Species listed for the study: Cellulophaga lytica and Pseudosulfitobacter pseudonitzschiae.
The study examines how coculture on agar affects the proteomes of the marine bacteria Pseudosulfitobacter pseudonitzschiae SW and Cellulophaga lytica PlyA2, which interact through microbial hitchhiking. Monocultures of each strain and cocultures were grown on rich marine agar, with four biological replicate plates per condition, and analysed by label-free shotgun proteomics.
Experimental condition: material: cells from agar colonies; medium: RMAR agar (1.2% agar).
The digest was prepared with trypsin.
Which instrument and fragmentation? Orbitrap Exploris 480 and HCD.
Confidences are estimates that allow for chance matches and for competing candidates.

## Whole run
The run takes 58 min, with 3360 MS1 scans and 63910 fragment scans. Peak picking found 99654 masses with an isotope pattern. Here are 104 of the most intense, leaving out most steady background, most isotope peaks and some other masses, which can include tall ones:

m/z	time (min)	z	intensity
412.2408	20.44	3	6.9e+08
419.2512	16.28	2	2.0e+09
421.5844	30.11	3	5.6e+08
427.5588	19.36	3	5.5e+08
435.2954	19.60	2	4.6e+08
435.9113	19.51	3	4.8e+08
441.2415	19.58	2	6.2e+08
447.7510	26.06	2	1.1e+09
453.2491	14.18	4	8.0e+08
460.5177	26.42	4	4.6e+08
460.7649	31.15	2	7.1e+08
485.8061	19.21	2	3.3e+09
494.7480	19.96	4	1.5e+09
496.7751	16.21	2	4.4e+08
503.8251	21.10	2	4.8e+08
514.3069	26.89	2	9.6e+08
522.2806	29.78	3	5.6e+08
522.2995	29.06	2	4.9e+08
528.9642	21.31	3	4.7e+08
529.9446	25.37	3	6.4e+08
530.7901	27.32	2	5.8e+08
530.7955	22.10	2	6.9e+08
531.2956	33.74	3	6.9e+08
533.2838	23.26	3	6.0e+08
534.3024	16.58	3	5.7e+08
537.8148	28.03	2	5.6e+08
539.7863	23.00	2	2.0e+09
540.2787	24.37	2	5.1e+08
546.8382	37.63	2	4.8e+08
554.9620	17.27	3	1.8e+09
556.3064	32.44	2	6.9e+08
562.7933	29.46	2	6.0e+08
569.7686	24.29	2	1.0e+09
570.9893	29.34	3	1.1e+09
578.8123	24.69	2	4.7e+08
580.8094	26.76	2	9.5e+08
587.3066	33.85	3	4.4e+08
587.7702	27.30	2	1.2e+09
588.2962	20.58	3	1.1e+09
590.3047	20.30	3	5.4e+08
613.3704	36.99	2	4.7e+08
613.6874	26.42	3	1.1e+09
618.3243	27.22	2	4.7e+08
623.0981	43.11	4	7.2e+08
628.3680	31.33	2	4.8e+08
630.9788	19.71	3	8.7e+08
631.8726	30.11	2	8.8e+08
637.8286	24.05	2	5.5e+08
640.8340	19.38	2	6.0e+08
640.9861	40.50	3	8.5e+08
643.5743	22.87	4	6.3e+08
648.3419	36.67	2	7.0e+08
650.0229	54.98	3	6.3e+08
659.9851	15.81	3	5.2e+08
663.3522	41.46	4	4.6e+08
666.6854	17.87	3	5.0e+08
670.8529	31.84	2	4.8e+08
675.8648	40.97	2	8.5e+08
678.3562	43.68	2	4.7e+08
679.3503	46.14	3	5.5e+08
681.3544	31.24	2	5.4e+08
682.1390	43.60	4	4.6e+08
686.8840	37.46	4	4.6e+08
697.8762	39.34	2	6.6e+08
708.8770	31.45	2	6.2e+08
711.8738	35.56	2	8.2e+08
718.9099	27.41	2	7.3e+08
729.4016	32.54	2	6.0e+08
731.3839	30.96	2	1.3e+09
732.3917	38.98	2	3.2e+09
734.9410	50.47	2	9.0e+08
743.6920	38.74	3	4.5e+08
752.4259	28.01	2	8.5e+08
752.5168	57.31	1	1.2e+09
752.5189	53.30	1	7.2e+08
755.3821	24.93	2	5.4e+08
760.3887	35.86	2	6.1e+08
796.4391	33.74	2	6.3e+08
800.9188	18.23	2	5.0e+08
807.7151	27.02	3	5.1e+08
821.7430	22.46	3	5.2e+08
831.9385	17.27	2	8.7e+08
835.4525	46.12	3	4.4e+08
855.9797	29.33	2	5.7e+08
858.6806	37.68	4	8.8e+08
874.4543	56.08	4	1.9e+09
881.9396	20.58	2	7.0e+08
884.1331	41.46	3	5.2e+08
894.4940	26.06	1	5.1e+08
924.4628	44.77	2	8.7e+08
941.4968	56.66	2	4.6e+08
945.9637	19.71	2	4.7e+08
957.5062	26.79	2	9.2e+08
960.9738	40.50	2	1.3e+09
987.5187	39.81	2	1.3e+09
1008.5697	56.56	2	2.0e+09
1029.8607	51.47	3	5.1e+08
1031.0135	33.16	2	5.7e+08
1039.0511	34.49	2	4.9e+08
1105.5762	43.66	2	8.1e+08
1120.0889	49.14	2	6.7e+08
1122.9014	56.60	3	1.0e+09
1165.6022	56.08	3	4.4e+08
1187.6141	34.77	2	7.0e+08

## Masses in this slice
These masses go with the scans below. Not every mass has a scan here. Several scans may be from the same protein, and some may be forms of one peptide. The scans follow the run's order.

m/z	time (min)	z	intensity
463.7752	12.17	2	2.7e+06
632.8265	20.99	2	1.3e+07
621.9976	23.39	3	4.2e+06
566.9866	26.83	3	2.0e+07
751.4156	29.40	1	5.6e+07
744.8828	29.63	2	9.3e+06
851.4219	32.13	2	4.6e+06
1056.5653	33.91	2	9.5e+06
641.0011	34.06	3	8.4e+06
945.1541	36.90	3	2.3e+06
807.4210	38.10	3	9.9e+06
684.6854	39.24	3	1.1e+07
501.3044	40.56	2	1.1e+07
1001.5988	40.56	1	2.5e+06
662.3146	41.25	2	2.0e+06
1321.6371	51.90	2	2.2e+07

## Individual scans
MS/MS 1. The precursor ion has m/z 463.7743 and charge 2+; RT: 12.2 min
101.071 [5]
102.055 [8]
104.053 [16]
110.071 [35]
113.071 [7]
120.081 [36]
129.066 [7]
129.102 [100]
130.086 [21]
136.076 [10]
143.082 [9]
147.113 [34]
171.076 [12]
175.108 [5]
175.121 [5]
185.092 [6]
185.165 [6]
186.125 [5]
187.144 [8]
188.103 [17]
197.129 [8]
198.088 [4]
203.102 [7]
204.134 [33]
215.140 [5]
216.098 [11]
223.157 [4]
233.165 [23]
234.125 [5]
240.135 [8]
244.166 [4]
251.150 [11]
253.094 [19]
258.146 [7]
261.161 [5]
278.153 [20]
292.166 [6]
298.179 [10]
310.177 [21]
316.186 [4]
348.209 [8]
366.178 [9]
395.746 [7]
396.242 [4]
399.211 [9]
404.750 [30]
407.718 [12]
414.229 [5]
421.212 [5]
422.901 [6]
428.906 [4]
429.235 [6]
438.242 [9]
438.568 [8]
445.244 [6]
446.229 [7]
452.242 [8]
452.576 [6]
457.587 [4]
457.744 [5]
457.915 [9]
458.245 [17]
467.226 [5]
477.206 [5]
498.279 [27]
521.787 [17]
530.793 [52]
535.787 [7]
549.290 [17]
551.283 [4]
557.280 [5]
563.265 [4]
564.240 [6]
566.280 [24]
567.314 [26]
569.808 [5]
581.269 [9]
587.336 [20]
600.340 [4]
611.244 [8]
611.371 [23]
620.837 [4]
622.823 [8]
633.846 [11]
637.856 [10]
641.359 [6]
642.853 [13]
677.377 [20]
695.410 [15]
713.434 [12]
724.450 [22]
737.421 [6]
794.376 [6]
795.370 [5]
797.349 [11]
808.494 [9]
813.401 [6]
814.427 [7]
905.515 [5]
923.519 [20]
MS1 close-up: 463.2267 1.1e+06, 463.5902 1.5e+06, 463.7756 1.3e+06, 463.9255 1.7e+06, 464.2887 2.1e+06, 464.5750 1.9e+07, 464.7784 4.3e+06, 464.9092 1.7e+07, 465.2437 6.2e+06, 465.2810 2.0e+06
Proposed peptides:
#1 TTLIVSHR: fairly high
Peak identities: Imm-H (110.071) | a2 (175.108) | y1 (175.121) | b2-H2O (185.092) | b2 (203.102) | b3-H2O (298.179) | b3 (316.186) | y3 (399.211) | y4 (498.279) | y5 (611.371) | y6 (724.450)

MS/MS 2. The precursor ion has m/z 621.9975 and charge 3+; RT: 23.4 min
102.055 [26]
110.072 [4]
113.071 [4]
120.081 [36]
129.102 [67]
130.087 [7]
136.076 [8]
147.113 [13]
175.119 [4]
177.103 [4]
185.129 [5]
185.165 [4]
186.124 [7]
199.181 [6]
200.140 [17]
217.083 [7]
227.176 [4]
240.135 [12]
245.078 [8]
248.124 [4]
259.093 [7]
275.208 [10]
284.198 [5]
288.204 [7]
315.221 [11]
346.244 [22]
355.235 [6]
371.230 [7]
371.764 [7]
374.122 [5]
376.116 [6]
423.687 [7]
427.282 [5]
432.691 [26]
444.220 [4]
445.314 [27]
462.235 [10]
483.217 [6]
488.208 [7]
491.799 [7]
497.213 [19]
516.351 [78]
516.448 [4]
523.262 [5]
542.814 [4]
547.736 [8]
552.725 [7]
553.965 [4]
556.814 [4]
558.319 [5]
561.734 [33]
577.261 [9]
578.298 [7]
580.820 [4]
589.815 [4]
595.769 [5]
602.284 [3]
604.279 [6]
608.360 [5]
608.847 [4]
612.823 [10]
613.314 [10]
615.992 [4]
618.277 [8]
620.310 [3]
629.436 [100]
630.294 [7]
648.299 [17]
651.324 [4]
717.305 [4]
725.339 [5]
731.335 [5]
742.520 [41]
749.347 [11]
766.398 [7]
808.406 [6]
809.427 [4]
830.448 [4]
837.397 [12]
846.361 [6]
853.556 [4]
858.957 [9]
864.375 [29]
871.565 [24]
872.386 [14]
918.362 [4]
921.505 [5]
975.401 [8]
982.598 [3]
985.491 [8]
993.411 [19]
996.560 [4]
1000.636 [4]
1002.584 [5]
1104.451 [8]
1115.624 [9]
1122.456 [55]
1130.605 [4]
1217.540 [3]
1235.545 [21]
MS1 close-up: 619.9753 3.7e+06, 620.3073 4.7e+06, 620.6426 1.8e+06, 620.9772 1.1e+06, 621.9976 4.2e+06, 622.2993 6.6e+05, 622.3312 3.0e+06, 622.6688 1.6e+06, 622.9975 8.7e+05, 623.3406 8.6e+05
Proposed peptides:
#1 FGKEDATDEEIIAVAKK: high
Peak identities: Imm-E (102.055) | Imm-F (120.081) | y1-H2O (129.102) | y1-NH3 (130.087) | y1 (147.113) | a2 (177.103) | int(IA) (185.129) | int(GK) (186.124) | int(II-CO) (199.181) | int(AK) (200.140) | int(TD) (217.083) | int(II) (227.176) | int(ED) (245.078) | int(EE) (259.093) | y2 (275.208) | int(IAV) (284.198) | y6(2+) (315.221) | y3 (346.244) | int(IAVA) (355.235) | y7(2+) (371.764) | int(DEE) (374.122) | b8-H2O(2+) (423.687) | y8-H2O(2+) (427.282) | b8(2+) (432.691) | b4-H2O (444.220) | y4 (445.314) | b4 (462.235) | b9-H2O(2+) (488.208) | y9-H2O(2+) (491.799) | b9(2+) (497.213) | y5 (516.351) | b10-H2O(2+) (552.725) | y15(3+) (553.965) | y10(2+) (558.319) | b10(2+) (561.734) | b5 (577.261) | y11(2+) (608.847) | parent-H2O(3+) (615.992) | b11(2+) (618.277) | y6 (629.436) | b6-H2O (630.294) | b6 (648.299) | b7-H2O (731.335) | y7 (742.520) | b7 (749.347) | y14(2+) (766.398) | y15(2+) (830.448) | b8-H2O (846.361) | y8-H2O (853.556) | y16(2+) (858.957) | b8 (864.375) | y8 (871.565) | b9-H2O (975.401) | y9-H2O (982.598) | b9 (993.411) | b10-H2O (1104.451) | y10 (1115.624) | b10 (1122.456) | b11-H2O (1217.540) | b11 (1235.545)

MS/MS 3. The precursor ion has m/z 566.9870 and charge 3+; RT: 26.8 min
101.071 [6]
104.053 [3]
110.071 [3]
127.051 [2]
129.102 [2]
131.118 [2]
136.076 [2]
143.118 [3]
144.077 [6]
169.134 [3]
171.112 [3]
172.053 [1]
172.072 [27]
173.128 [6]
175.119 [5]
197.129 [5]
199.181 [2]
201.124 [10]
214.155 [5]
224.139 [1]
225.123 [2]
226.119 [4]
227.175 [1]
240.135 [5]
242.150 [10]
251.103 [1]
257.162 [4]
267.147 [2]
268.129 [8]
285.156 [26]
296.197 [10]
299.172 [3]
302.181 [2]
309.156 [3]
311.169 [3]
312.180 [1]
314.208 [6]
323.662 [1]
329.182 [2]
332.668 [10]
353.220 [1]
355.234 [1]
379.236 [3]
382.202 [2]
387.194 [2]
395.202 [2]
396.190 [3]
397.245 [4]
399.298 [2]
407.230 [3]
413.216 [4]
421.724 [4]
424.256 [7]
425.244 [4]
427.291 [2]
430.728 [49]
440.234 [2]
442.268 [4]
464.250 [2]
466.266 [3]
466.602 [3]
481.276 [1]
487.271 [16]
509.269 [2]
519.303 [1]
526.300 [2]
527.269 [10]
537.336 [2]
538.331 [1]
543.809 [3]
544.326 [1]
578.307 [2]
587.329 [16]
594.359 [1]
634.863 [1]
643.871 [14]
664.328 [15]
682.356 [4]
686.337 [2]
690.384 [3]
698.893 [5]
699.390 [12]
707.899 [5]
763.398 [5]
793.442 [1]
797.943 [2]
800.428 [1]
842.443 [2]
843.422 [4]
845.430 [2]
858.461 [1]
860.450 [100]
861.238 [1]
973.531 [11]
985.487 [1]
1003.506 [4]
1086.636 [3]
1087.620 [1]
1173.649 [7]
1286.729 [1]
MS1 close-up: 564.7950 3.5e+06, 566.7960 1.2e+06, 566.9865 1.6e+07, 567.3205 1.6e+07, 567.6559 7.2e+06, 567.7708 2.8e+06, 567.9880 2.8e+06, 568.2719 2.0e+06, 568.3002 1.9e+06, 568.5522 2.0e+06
Proposed peptides:
#1 NGLQLSIIPVHSQHR: high
Peak identities: Imm-Q (101.071) | Imm-H (110.071) | int(GL-CO) (143.118) | a2 (144.077) | int(PV-CO) (169.134) | int(GL) (171.112) | b2 (172.072) | int(LS-CO) (173.128) | y1 (175.119) | int(PV) (197.129) | int(II-CO) (199.181) | int(LS) (201.124) | int(LQ-CO) (214.155) | int(II) (227.175) | int(LQ) (242.150) | a3 (257.162) | b3-H2O (267.147) | b3-NH3 (268.129) | b3 (285.156) | int(LSI-H2O) (296.197) | int(GLQ) (299.172) | int(QLS-H2O) (311.169) | y2 (312.180) | int(LSI) (314.208) | y5-H2O(2+) (323.662) | int(QLS) (329.182) | y5(2+) (332.668) | int(LQL) (355.234) | y6(2+) (382.202) | b4-H2O (395.202) | b4-NH3 (396.190) | b4 (413.216) | y7-H2O(2+) (421.724) | int(LSII) (427.291) | y7(2+) (430.728) | y3 (440.234) | int(LQLS) (442.268) | y8(2+) (487.271) | b5-NH3 (509.269) | b5 (526.300) | y4 (527.269) | y9(2+) (543.809) | y10(2+) (587.329) | y11-H2O(2+) (634.863) | y11(2+) (643.871) | y5 (664.328) | int(PVHSQH) (686.337) | y12-H2O(2+) (698.893) | y12-NH3(2+) (699.390) | y12(2+) (707.899) | y6 (763.398) | y7-H2O (842.443) | y7-NH3 (843.422) | y7 (860.450) | y8 (973.531) | y10 (1173.649) | y11 (1286.729)

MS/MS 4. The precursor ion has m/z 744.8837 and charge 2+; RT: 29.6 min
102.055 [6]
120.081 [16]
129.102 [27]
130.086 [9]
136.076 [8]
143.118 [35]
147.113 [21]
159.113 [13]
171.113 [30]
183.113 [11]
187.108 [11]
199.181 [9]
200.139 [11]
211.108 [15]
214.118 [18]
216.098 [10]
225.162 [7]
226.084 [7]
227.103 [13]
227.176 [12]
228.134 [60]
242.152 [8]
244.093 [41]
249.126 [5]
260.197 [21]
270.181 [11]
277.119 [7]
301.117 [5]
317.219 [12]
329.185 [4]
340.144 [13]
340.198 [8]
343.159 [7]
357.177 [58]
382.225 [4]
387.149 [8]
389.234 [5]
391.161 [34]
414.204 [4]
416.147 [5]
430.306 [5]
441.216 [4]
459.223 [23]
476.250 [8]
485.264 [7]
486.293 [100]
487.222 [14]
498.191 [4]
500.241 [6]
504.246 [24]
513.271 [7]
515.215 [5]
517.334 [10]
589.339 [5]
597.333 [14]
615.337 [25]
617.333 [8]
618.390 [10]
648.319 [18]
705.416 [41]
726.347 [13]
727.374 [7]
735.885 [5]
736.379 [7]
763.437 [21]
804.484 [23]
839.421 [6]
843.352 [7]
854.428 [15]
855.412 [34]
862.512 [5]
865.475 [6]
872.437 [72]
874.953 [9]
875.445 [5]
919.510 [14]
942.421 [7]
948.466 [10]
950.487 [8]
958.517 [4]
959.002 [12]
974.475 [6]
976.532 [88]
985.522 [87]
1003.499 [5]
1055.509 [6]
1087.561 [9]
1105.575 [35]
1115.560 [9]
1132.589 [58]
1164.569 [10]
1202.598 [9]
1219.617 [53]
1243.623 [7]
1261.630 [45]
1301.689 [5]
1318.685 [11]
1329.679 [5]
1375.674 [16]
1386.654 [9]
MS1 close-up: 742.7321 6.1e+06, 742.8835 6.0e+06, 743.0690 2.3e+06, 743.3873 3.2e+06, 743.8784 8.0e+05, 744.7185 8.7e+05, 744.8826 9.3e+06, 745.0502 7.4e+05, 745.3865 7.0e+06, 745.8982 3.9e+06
Proposed peptides:
#1 INEFLQEEPEIK: high
Peak identities: Imm-E (102.055) | Imm-F (120.081) | y1-H2O (129.102) | y1-NH3 (130.086) | y1 (147.113) | a2 (200.139) | b2-NH3 (211.108) | int(NE-CO) (216.098) | int(NE-H2O) (226.084) | int(EP) (227.103) | b2 (228.134) | int(LQ) (242.152) | int(NE) (244.093) | int(EF-CO) (249.126) | y2 (260.197) | int(EF) (277.119) | a3 (329.185) | b3 (357.177) | int(QEE) (387.149) | int(NEF) (391.161) | a4 (476.250) | y4 (486.293) | b4-NH3 (487.222) | b4 (504.246) | y5 (615.337) | b5 (617.333) | b6-H2O (727.374) | parent-H2O(2+) (735.885) | y7-H2O (854.428) | y7-NH3 (855.412) | y7 (872.437) | y8 (985.522) | y9-NH3 (1115.560) | y9 (1132.589) | y10-H2O (1243.623) | y10 (1261.630) | y11 (1375.674)
Probably mixed in: GIVNEGDVSTSLGLK/2 at m/z 744.90, with b2 (171.113) | b3 (270.181) | y3 (317.219) | y4 (430.306) | b5 (513.271) | y5 (517.334) | y7 (705.416) | y8 (804.484) | y9 (919.510) | y10 (976.532) | y11 (1105.575) | y12 (1219.617) | y13 (1318.685)

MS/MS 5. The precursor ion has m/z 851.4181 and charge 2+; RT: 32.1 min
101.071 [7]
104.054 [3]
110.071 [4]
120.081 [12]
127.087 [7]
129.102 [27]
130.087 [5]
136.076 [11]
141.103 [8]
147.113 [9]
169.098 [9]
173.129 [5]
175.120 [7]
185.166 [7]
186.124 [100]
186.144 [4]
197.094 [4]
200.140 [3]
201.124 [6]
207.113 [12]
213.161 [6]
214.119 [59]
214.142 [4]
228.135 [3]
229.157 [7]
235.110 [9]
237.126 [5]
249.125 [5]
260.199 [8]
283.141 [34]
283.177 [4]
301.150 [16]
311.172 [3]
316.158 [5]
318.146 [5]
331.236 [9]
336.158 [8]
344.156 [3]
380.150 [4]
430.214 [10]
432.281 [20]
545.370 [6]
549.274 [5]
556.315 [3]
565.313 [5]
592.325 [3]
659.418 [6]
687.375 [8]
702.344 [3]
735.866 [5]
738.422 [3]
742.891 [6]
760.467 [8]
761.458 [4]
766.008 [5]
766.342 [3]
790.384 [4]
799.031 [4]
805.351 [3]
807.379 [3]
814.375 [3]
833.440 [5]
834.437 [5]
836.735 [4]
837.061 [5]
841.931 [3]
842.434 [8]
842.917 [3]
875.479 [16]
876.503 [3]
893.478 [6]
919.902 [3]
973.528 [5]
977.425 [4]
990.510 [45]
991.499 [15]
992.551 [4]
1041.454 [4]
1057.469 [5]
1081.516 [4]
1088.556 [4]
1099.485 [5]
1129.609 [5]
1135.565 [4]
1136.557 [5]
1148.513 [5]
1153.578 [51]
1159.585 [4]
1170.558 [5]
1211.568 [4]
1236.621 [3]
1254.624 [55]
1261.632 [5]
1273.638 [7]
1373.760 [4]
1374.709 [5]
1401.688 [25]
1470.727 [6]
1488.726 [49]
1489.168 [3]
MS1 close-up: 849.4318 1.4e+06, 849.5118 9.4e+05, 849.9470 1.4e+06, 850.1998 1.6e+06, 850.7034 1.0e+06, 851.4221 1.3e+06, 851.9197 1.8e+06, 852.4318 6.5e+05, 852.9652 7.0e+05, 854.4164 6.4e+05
Proposed peptides:
#1 NVSFTYDDTNITALK: fairly high
Peak identities: Imm-F (120.081) | y1-H2O (129.102) | y1-NH3 (130.087) | Imm-Y (136.076) | y1 (147.113) | a2 (186.124) | b2-NH3 (197.094) | int(NI-CO) (200.140) | int(SF-CO) (207.113) | b2 (214.119) | int(NI) (228.135) | int(SF) (235.110) | int(FT) (249.125) | y2 (260.199) | b3-H2O (283.141) | b3 (301.150) | int(SFT-H2O) (318.146) | y3 (331.236) | int(SFT) (336.158) | b4-H2O (430.214) | y4 (432.281) | y5 (545.370) | b5 (549.274) | y6 (659.418) | y13-H2O(2+) (735.866) | y7 (760.467) | parent-NH3(2+) (842.917) | y8 (875.479) | y9 (990.510) | y10-H2O (1135.565) | y10-NH3 (1136.557) | y10 (1153.578) | y11-H2O (1236.621) | y11 (1254.624) | y12 (1401.688) | y13-H2O (1470.727) | y13 (1488.726)

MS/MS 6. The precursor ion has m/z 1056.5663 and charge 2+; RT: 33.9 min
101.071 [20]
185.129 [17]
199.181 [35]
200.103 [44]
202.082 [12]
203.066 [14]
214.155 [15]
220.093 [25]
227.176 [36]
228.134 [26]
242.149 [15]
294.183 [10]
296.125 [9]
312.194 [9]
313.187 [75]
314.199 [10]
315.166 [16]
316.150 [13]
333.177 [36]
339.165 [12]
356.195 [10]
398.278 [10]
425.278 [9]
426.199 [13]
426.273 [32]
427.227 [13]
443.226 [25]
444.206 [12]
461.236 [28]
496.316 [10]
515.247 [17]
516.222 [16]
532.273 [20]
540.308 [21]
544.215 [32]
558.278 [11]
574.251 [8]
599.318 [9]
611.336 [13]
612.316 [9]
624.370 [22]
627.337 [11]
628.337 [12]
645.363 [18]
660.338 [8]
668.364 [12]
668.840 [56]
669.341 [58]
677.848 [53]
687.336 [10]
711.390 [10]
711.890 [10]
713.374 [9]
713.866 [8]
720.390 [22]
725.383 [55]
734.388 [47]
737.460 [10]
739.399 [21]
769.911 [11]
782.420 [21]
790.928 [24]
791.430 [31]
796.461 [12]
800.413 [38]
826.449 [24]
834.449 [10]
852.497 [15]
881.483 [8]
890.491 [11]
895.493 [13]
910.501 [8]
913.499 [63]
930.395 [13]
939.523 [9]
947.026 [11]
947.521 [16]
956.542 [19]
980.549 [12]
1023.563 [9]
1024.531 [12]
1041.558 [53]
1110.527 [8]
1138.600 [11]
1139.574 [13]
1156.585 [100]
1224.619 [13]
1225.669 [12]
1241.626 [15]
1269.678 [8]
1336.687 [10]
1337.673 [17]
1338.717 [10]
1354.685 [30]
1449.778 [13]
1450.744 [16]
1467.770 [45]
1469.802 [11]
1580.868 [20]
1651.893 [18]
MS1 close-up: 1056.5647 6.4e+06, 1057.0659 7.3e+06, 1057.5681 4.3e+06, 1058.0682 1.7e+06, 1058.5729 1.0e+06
Proposed peptides:
#1 LLSEDNKIQDPTILAQINS: high
Peak identities: Imm-Q (101.071) | int(LA) (185.129) | a2 (199.181) | int(AQ) (200.103) | y2-H2O (202.082) | y2-NH3 (203.066) | int(IQ-CO) (214.155) | y2 (220.093) | b2 (227.176) | int(IN) (228.134) | int(IQ) (242.149) | int(PTI-H2O) (294.183) | int(PTI) (312.194) | int(LAQ) (313.187) | y3-H2O (315.166) | y3-NH3 (316.150) | y3 (333.177) | int(QIN) (356.195) | int(PTIL) (425.278) | int(ILAQ) (426.273) | int(AQIN) (427.227) | y4-H2O (443.226) | y4-NH3 (444.206) | y4 (461.236) | int(PTILA) (496.316) | y5-NH3 (515.247) | y5 (532.273) | b5 (558.278) | int(PTILAQ) (624.370) | y6-NH3 (628.337) | y6 (645.363) | b12-H2O(2+) (668.840) | b12-H2O(2+) iso1 (669.341) | b12(2+) (677.848) | b13-H2O(2+) (725.383) | b13(2+) (734.388) | b14(2+) (790.928) | b14(2+) iso1 (791.430) | b7 (800.413) | b15(2+) (826.449) | b8-H2O (895.493) | b8 (913.499) | y9-NH3 (939.523) | b17(2+) (947.026) | b17(2+) iso1 (947.521) | y9 (956.542) | b9-NH3 (1024.531) | b9 (1041.558) | b10 (1156.585) | b12-H2O (1336.687) | b12 (1354.685) | b13-NH3 (1450.744) | b13 (1467.770) | b14 (1580.868) | b15 (1651.893)

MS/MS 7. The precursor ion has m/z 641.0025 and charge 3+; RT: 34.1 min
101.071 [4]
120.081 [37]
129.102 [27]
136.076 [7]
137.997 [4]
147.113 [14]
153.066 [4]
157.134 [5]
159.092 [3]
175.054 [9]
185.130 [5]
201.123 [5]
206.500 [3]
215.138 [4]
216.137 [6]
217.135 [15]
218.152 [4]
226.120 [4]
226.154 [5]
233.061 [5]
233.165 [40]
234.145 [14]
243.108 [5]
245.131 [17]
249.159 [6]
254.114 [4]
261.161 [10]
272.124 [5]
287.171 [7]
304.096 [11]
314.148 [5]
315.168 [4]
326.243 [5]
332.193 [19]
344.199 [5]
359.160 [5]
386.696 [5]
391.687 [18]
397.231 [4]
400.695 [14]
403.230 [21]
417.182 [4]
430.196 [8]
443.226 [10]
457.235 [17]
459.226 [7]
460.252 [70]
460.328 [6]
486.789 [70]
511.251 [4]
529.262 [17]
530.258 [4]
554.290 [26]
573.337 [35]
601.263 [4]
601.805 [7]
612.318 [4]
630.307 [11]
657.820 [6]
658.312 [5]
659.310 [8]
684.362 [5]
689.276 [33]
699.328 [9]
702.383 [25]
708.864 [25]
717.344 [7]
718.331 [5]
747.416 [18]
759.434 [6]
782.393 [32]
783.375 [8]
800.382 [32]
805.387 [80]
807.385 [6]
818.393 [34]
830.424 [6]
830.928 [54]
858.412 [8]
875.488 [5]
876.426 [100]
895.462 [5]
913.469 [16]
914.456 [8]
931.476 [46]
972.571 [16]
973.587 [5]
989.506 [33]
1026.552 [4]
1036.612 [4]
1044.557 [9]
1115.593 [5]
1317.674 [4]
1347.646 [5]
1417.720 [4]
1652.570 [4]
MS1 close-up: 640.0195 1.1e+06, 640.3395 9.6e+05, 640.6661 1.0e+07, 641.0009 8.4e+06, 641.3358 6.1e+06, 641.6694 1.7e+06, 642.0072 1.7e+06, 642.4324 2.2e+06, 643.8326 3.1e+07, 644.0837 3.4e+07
Proposed peptides:
#1 FLPFVDDDPKSAEIISK: high
Peak identities: Imm-F (120.081) | y1-H2O (129.102) | y1 (147.113) | y2-H2O (216.137) | a2 (233.165) | y2 (234.145) | b2 (261.161) | int(KSA) (287.171) | int(PFV) (344.199) | int(PFVD) (459.226) | y9(2+) (486.789) | y11(2+) (601.805) | b12-H2O(2+) (657.820) | b12-NH3(2+) (658.312) | int(PFVDDD) (689.276) | y13(2+) (708.864) | y7 (747.416) | y14(2+) (782.393) | y15(2+) (830.928) | y9 (972.571) | y12 (1317.674)

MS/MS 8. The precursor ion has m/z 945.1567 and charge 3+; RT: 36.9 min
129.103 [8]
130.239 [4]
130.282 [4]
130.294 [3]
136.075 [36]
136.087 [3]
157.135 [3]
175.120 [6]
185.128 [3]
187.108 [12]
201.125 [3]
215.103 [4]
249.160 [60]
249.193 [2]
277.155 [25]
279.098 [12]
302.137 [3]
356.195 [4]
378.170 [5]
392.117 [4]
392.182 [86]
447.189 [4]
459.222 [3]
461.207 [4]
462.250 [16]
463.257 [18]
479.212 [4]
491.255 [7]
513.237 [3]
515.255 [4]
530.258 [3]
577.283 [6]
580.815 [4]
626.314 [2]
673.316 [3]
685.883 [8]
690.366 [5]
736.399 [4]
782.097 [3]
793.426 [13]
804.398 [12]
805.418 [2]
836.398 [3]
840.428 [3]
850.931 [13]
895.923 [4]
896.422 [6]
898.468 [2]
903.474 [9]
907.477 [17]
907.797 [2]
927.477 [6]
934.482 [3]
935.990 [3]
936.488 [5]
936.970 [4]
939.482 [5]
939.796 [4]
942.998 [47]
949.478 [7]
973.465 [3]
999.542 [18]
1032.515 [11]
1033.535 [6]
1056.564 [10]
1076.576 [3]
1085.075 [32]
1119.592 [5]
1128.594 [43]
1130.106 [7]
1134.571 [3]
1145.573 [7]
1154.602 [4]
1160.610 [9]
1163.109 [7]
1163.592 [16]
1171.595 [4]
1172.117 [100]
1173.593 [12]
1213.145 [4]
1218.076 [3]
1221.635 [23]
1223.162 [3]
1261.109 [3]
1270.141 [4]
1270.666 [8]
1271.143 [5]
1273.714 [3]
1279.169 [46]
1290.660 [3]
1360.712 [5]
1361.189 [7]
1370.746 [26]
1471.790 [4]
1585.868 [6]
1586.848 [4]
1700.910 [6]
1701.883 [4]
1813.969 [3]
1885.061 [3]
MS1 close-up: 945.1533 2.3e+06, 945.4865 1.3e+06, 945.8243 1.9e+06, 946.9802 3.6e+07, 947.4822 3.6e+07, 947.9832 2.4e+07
Proposed peptides:
#1 LYDVSSGNIAIDNTPIKEVNLDC[+71.0371]LR: fairly high
Peak identities: Imm-Y (136.075) | int(IA-CO) (157.135) | y1 (175.120) | int(IA) (185.128) | int(VS) (187.108) | int(DV) (215.103) | a2 (249.160) | b2 (277.155) | int(YD) (279.098) | int(DVS) (302.137) | int(GNIA) (356.195) | int(YDV) (378.170) | b3 (392.182) | y3 (462.250) | a4 (463.257) | b4 (491.255) | y4 (577.283) | y9(2+) (580.815) | y11(2+) (685.883) | y5 (690.366) | y12(2+) (736.399) | y13(2+) (793.426) | y6 (804.398) | y14(2+) (850.931) | y15-H2O(2+) (898.468) | y7 (903.474) | y15(2+) (907.477) | y16-NH3(2+) (934.482) | parent-NH3(3+) (939.482) | y16(2+) (942.998) | b9 (949.478) | y17(2+) (999.542) | y8 (1032.515) | y18(2+) (1056.564) | y19-NH3(2+) (1076.576) | y19(2+) (1085.075) | y20-H2O(2+) (1119.592) | y20(2+) (1128.594) | y9 (1160.610) | y21-H2O(2+) (1163.109) | y21-NH3(2+) (1163.592) | y21(2+) (1172.117) | y22-NH3(2+) (1213.145) | y22(2+) (1221.635) | y23-H2O(2+) (1270.141) | y10 (1273.714) | y23(2+) (1279.169) | y11 (1370.746) | y12 (1471.790) | y13 (1585.868) | y15 (1813.969)

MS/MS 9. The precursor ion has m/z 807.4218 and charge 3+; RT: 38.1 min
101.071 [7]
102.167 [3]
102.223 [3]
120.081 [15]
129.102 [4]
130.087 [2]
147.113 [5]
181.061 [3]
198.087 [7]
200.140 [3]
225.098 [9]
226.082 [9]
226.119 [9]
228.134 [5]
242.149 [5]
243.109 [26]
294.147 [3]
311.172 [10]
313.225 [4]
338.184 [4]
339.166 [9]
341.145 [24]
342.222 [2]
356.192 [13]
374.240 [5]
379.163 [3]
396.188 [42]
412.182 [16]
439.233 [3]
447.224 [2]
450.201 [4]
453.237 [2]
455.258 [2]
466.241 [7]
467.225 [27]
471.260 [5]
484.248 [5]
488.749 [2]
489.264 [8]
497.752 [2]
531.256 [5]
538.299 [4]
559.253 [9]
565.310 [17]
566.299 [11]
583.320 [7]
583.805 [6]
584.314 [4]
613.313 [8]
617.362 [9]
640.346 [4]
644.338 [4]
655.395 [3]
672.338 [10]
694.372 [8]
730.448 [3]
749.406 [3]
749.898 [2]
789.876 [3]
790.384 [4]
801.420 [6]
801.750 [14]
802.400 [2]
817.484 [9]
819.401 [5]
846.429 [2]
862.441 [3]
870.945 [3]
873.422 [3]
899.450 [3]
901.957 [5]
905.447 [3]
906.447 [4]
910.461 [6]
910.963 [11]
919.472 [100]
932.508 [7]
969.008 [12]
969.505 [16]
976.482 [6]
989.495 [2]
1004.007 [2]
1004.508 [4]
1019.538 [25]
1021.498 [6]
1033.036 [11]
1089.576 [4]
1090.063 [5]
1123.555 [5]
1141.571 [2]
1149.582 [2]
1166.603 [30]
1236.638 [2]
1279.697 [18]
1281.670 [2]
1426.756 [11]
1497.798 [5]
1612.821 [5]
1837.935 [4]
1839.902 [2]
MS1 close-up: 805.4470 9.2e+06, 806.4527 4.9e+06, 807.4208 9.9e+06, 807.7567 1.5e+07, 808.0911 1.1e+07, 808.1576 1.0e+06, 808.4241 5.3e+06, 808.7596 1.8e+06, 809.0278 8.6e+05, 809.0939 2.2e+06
Proposed peptides:
#1 QNIGAVPQDAFLFSDSIKDNIK: high
Peak identities: a1 (101.071) | Imm-F (120.081) | y1-H2O (129.102) | y1-NH3 (130.087) | y1 (147.113) | int(NI-CO) (200.140) | b2-H2O (225.098) | b2-NH3 (226.082) | int(PQ) (226.119) | int(NI) (228.134) | int(IGA) (242.149) | b2 (243.109) | b3-H2O (338.184) | b3-NH3 (339.166) | int(PQD) (341.145) | b3 (356.192) | y3 (374.240) | b4-NH3 (396.188) | int(PQDA) (412.182) | int(DAFL) (447.224) | b5-H2O (466.241) | b5-NH3 (467.225) | y4-H2O (471.260) | b5 (484.248) | y4 (489.264) | int(PQDAF) (559.253) | b6-H2O (565.310) | b6-NH3 (566.299) | b6 (583.320) | y10(2+) (583.805) | y5 (617.362) | y11(2+) (640.346) | int(PQDAFL) (672.338) | y6 (730.448) | y13(2+) (749.406) | parent-H2O(3+) (801.420) | parent-NH3(3+) (801.750) | y7 (817.484) | y15-NH3(2+) (862.441) | y15(2+) (870.945) | b9-H2O (905.447) | y16-H2O(2+) (910.461) | y16-NH3(2+) (910.963) | y16(2+) (919.472) | y8 (932.508) | y17(2+) (969.008) | y17(2+) iso1 (969.505) | b10-H2O (976.482) | y9 (1019.538) | y19(2+) (1033.036) | y20(2+) (1089.576) | b11-H2O (1123.555) | b11 (1141.571) | y10-NH3 (1149.582) | y10 (1166.603) | b12-H2O (1236.638) | y11 (1279.697) | y12 (1426.756) | y13 (1497.798) | y14 (1612.821) | y16 (1837.935)

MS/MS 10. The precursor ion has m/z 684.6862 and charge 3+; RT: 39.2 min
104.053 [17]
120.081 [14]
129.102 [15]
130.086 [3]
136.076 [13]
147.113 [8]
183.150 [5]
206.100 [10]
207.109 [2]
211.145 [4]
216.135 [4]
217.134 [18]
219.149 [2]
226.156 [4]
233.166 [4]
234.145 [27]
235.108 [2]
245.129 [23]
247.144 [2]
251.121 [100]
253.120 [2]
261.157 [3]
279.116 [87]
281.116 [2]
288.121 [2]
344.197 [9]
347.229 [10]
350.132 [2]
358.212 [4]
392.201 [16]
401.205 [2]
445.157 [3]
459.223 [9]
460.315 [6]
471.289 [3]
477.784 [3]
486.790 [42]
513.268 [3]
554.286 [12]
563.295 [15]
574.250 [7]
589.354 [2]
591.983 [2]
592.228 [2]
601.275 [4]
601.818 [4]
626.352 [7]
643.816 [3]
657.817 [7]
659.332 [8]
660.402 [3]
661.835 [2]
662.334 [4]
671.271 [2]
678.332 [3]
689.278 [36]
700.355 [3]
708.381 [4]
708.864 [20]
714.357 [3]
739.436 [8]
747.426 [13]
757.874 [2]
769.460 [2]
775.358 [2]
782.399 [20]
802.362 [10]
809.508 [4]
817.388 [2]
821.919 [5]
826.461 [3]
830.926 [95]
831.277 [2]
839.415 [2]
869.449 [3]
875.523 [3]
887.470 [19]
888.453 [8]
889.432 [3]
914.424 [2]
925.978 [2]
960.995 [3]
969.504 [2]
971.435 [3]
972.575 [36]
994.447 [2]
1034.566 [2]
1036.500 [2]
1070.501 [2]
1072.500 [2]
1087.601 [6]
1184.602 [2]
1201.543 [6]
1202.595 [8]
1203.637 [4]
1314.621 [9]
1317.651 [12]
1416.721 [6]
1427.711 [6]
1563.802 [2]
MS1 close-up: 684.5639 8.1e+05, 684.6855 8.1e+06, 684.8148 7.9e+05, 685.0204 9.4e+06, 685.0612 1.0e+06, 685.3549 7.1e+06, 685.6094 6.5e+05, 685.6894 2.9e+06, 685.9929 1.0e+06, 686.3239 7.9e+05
Against scan 7, this peptide measures about 131.05 Da heavier. Shared peaks include that scan's y7, y9, y9(2+), y11(2+), y12, y13(2+), y14(2+) and y15(2+).
Proposed peptides:
#1 MFLPFVDDDPKSAEIISK: high
Peak identities: Imm-M (104.053) | Imm-F (120.081) | y1-H2O (129.102) | y1-NH3 (130.086) | y1 (147.113) | int(LP-CO) (183.150) | int(LP) (211.145) | y2-H2O (216.135) | int(PF-CO) (217.134) | int(FV-CO) (219.149) | int(PK) (226.156) | y2 (234.145) | int(PF) (245.129) | int(FV) (247.144) | a2 (251.121) | b2 (279.116) | int(SAE) (288.121) | int(PFV) (344.197) | y3 (347.229) | int(FLP) (358.212) | b3 (392.201) | int(SAEI) (401.205) | int(VDDD) (445.157) | int(PFVD) (459.223) | y4 (460.315) | y9-H2O(2+) (477.784) | y9(2+) (486.790) | int(PKSAE) (513.268) | y15(3+) (554.286) | int(PFVDD) (574.250) | y5 (589.354) | y16(3+) (591.983) | y11(2+) (601.818) | int(PKSAEI) (626.352) | y12(2+) (659.332) | y6 (660.402) | int(PFVDDD) (689.278) | y13-NH3(2+) (700.355) | y13(2+) (708.864) | y7 (747.426) | y14(2+) (782.399) | y15-H2O(2+) (821.919) | y15(2+) (830.926) | y8 (875.523) | y16(2+) (887.470) | y17(2+) (960.995) | y9 (972.575) | y10 (1087.601) | y11-H2O (1184.602) | y12 (1317.651) | y13 (1416.721) | y14 (1563.802)

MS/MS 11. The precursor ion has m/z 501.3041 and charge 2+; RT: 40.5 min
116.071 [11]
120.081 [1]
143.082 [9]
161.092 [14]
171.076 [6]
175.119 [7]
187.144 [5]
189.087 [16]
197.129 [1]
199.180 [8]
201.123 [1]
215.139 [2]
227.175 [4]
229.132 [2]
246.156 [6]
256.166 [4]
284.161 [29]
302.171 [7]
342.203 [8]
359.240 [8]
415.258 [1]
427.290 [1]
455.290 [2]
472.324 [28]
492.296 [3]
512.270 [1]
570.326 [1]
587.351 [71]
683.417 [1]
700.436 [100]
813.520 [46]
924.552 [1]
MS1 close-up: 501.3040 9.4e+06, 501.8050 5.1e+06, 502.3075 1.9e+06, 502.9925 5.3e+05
Proposed peptides:
#1 STILDLIAR: high
Peak identities: a2 (161.092) | b2-H2O (171.076) | y1 (175.119) | int(TI-CO) (187.144) | b2 (189.087) | int(TI-H2O) (197.129) | int(IL-CO) (199.180) | int(TI) (215.139) | int(IL) (227.175) | y2-NH3 (229.132) | y2 (246.156) | b3-H2O (284.161) | b3 (302.171) | int(ILD) (342.203) | y3 (359.240) | b4 (415.258) | int(ILDL) (455.290) | y4 (472.324) | parent-H2O(2+) (492.296) | b5-H2O (512.270) | y5-NH3 (570.326) | y5 (587.351) | y6 (700.436) | y7 (813.520)

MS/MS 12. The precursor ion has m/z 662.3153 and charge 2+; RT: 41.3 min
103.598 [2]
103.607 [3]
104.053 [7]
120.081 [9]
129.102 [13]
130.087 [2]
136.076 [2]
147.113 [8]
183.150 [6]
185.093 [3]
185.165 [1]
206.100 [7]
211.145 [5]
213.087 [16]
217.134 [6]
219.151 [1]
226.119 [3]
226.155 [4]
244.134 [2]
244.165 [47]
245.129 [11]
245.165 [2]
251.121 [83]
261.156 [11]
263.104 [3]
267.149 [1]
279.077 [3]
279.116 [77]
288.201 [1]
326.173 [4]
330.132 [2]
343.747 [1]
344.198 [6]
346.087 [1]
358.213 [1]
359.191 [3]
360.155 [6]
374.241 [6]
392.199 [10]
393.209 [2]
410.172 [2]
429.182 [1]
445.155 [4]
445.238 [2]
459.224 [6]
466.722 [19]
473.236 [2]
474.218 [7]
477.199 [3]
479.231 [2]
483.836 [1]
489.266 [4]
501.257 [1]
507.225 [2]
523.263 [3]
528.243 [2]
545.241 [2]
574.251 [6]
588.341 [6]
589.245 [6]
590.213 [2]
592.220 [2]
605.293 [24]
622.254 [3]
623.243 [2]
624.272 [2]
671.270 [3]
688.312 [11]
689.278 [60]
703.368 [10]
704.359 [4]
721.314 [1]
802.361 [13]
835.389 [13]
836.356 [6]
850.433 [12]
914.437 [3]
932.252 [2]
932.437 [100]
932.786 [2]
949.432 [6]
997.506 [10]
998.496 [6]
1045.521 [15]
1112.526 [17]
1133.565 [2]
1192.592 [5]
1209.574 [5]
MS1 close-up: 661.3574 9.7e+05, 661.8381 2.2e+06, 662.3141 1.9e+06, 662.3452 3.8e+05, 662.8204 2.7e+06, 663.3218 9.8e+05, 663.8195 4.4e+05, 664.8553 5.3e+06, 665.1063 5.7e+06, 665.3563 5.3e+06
Against scan 10, this peptide measures about 728.42 Da lighter. Recurring here: that scan's b2, b3 and y1. Moved by the same mass, divided by the ion's charge: scan 10's y10 to 359.191 (y3 here), y12 to 589.245 (y5 here), y13 to 688.312 (y6 here), y14 to 835.389 (y7 here), y15(2+) to 466.722 (y8(2+) here).
Proposed peptides:
#1 MFLPFVDDDPK: fairly high
Peak identities: Imm-M (104.053) | Imm-F (120.081) | y1-H2O (129.102) | y1-NH3 (130.087) | y1 (147.113) | int(LP-CO) (183.150) | int(DP-CO) (185.093) | int(LP) (211.145) | int(DP) (213.087) | int(PF-CO) (217.134) | y2-H2O (226.155) | y2 (244.165) | int(PF) (245.129) | a2 (251.121) | b2 (279.116) | int(VDD) (330.132) | int(PFV) (344.198) | int(DDD) (346.087) | int(FLP) (358.213) | y3 (359.191) | b3 (392.199) | int(VDDD) (445.155) | int(PFVD) (459.224) | y8(2+) (466.722) | y4 (474.218) | int(FVDD) (477.199) | y9(2+) (523.263) | int(PFVDD) (574.251) | y5 (589.245) | y6 (688.312) | int(PFVDDD) (689.278) | y7 (835.389) | y8-H2O (914.437) | y8 (932.437) | y9 (1045.521) | y10 (1192.592)

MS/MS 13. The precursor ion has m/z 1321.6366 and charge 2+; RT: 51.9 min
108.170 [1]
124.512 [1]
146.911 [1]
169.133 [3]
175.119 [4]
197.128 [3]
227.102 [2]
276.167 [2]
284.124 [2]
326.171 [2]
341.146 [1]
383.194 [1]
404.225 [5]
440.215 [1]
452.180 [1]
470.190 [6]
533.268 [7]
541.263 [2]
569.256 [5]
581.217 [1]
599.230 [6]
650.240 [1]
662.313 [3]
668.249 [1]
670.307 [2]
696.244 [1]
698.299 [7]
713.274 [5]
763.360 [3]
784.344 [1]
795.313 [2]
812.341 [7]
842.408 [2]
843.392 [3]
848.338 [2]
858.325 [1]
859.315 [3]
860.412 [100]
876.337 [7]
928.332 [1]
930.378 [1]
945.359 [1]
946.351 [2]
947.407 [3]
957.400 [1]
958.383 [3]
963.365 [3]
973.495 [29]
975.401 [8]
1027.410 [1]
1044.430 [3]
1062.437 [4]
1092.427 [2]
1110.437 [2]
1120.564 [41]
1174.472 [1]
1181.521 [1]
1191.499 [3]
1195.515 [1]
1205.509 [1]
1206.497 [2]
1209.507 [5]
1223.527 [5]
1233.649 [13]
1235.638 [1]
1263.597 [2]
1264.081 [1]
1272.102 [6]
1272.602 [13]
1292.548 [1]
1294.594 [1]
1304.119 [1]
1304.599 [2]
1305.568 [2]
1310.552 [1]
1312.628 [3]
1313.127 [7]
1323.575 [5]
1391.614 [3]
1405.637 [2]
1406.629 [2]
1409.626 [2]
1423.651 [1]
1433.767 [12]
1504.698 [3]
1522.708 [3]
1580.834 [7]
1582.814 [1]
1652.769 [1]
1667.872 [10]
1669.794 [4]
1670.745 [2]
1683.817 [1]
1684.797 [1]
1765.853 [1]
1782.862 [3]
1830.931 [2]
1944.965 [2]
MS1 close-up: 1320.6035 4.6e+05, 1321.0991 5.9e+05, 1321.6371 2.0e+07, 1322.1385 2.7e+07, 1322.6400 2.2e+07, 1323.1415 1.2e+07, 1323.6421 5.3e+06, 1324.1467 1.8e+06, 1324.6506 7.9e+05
Proposed peptides: no confident match

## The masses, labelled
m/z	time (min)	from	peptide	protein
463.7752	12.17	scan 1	TTLIVSHR	Xenobiotic-transporting ATPase (F0RG05)
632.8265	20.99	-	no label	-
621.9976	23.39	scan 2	FGKEDATDEEIIAVAKK	Xenobiotic-transporting ATPase (F0RG05)
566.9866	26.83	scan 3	NGLQLSIIPVHSQHR	Conserved protein, with weak BamHI domain (F0REE2)
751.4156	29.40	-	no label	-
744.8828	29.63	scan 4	INEFLQEEPEIK	Xenobiotic-transporting ATPase (F0RG05)
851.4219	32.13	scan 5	NVSFTYDDTNITALK	Xenobiotic-transporting ATPase (F0RG05)
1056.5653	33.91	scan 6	LLSEDNKIQDPTILAQINS	Conserved protein, with weak BamHI domain (F0REE2)
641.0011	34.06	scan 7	FLPFVDDDPKSAEIISK	Conserved protein, with weak BamHI domain (F0REE2)
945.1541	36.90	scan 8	LYDVSSGNIAIDNTPIKEVNLDC[+71.0371]LR	Xenobiotic-transporting ATPase (F0RG05)
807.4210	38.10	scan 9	QNIGAVPQDAFLFSDSIKDNIK	Xenobiotic-transporting ATPase (F0RG05)
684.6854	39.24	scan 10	MFLPFVDDDPKSAEIISK	Conserved protein, with weak BamHI domain (F0REE2)
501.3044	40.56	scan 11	STILDLIAR	Xenobiotic-transporting ATPase (F0RG05)
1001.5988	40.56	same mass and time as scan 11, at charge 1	STILDLIAR	Xenobiotic-transporting ATPase (F0RG05)
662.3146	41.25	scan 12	MFLPFVDDDPK	Conserved protein, with weak BamHI domain (F0REE2)
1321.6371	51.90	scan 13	no label	-

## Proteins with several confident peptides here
- Scans 1, 2, 4, 5, 8, 9 and 11: 7 peptides of Xenobiotic-transporting ATPase (Celly_0130, F0RG05). These scans cover residues 319-330, 347-361, 384-456 and 531-538 of its 585 residues.
- Scans 3, 6, 7, 10 and 12: 5 peptides of Conserved protein, with weak BamHI domain (Celly_2096, F0REE2). These scans cover residues 1607-1621, 1624-1641 and 1644-1662 of its 1662 residues.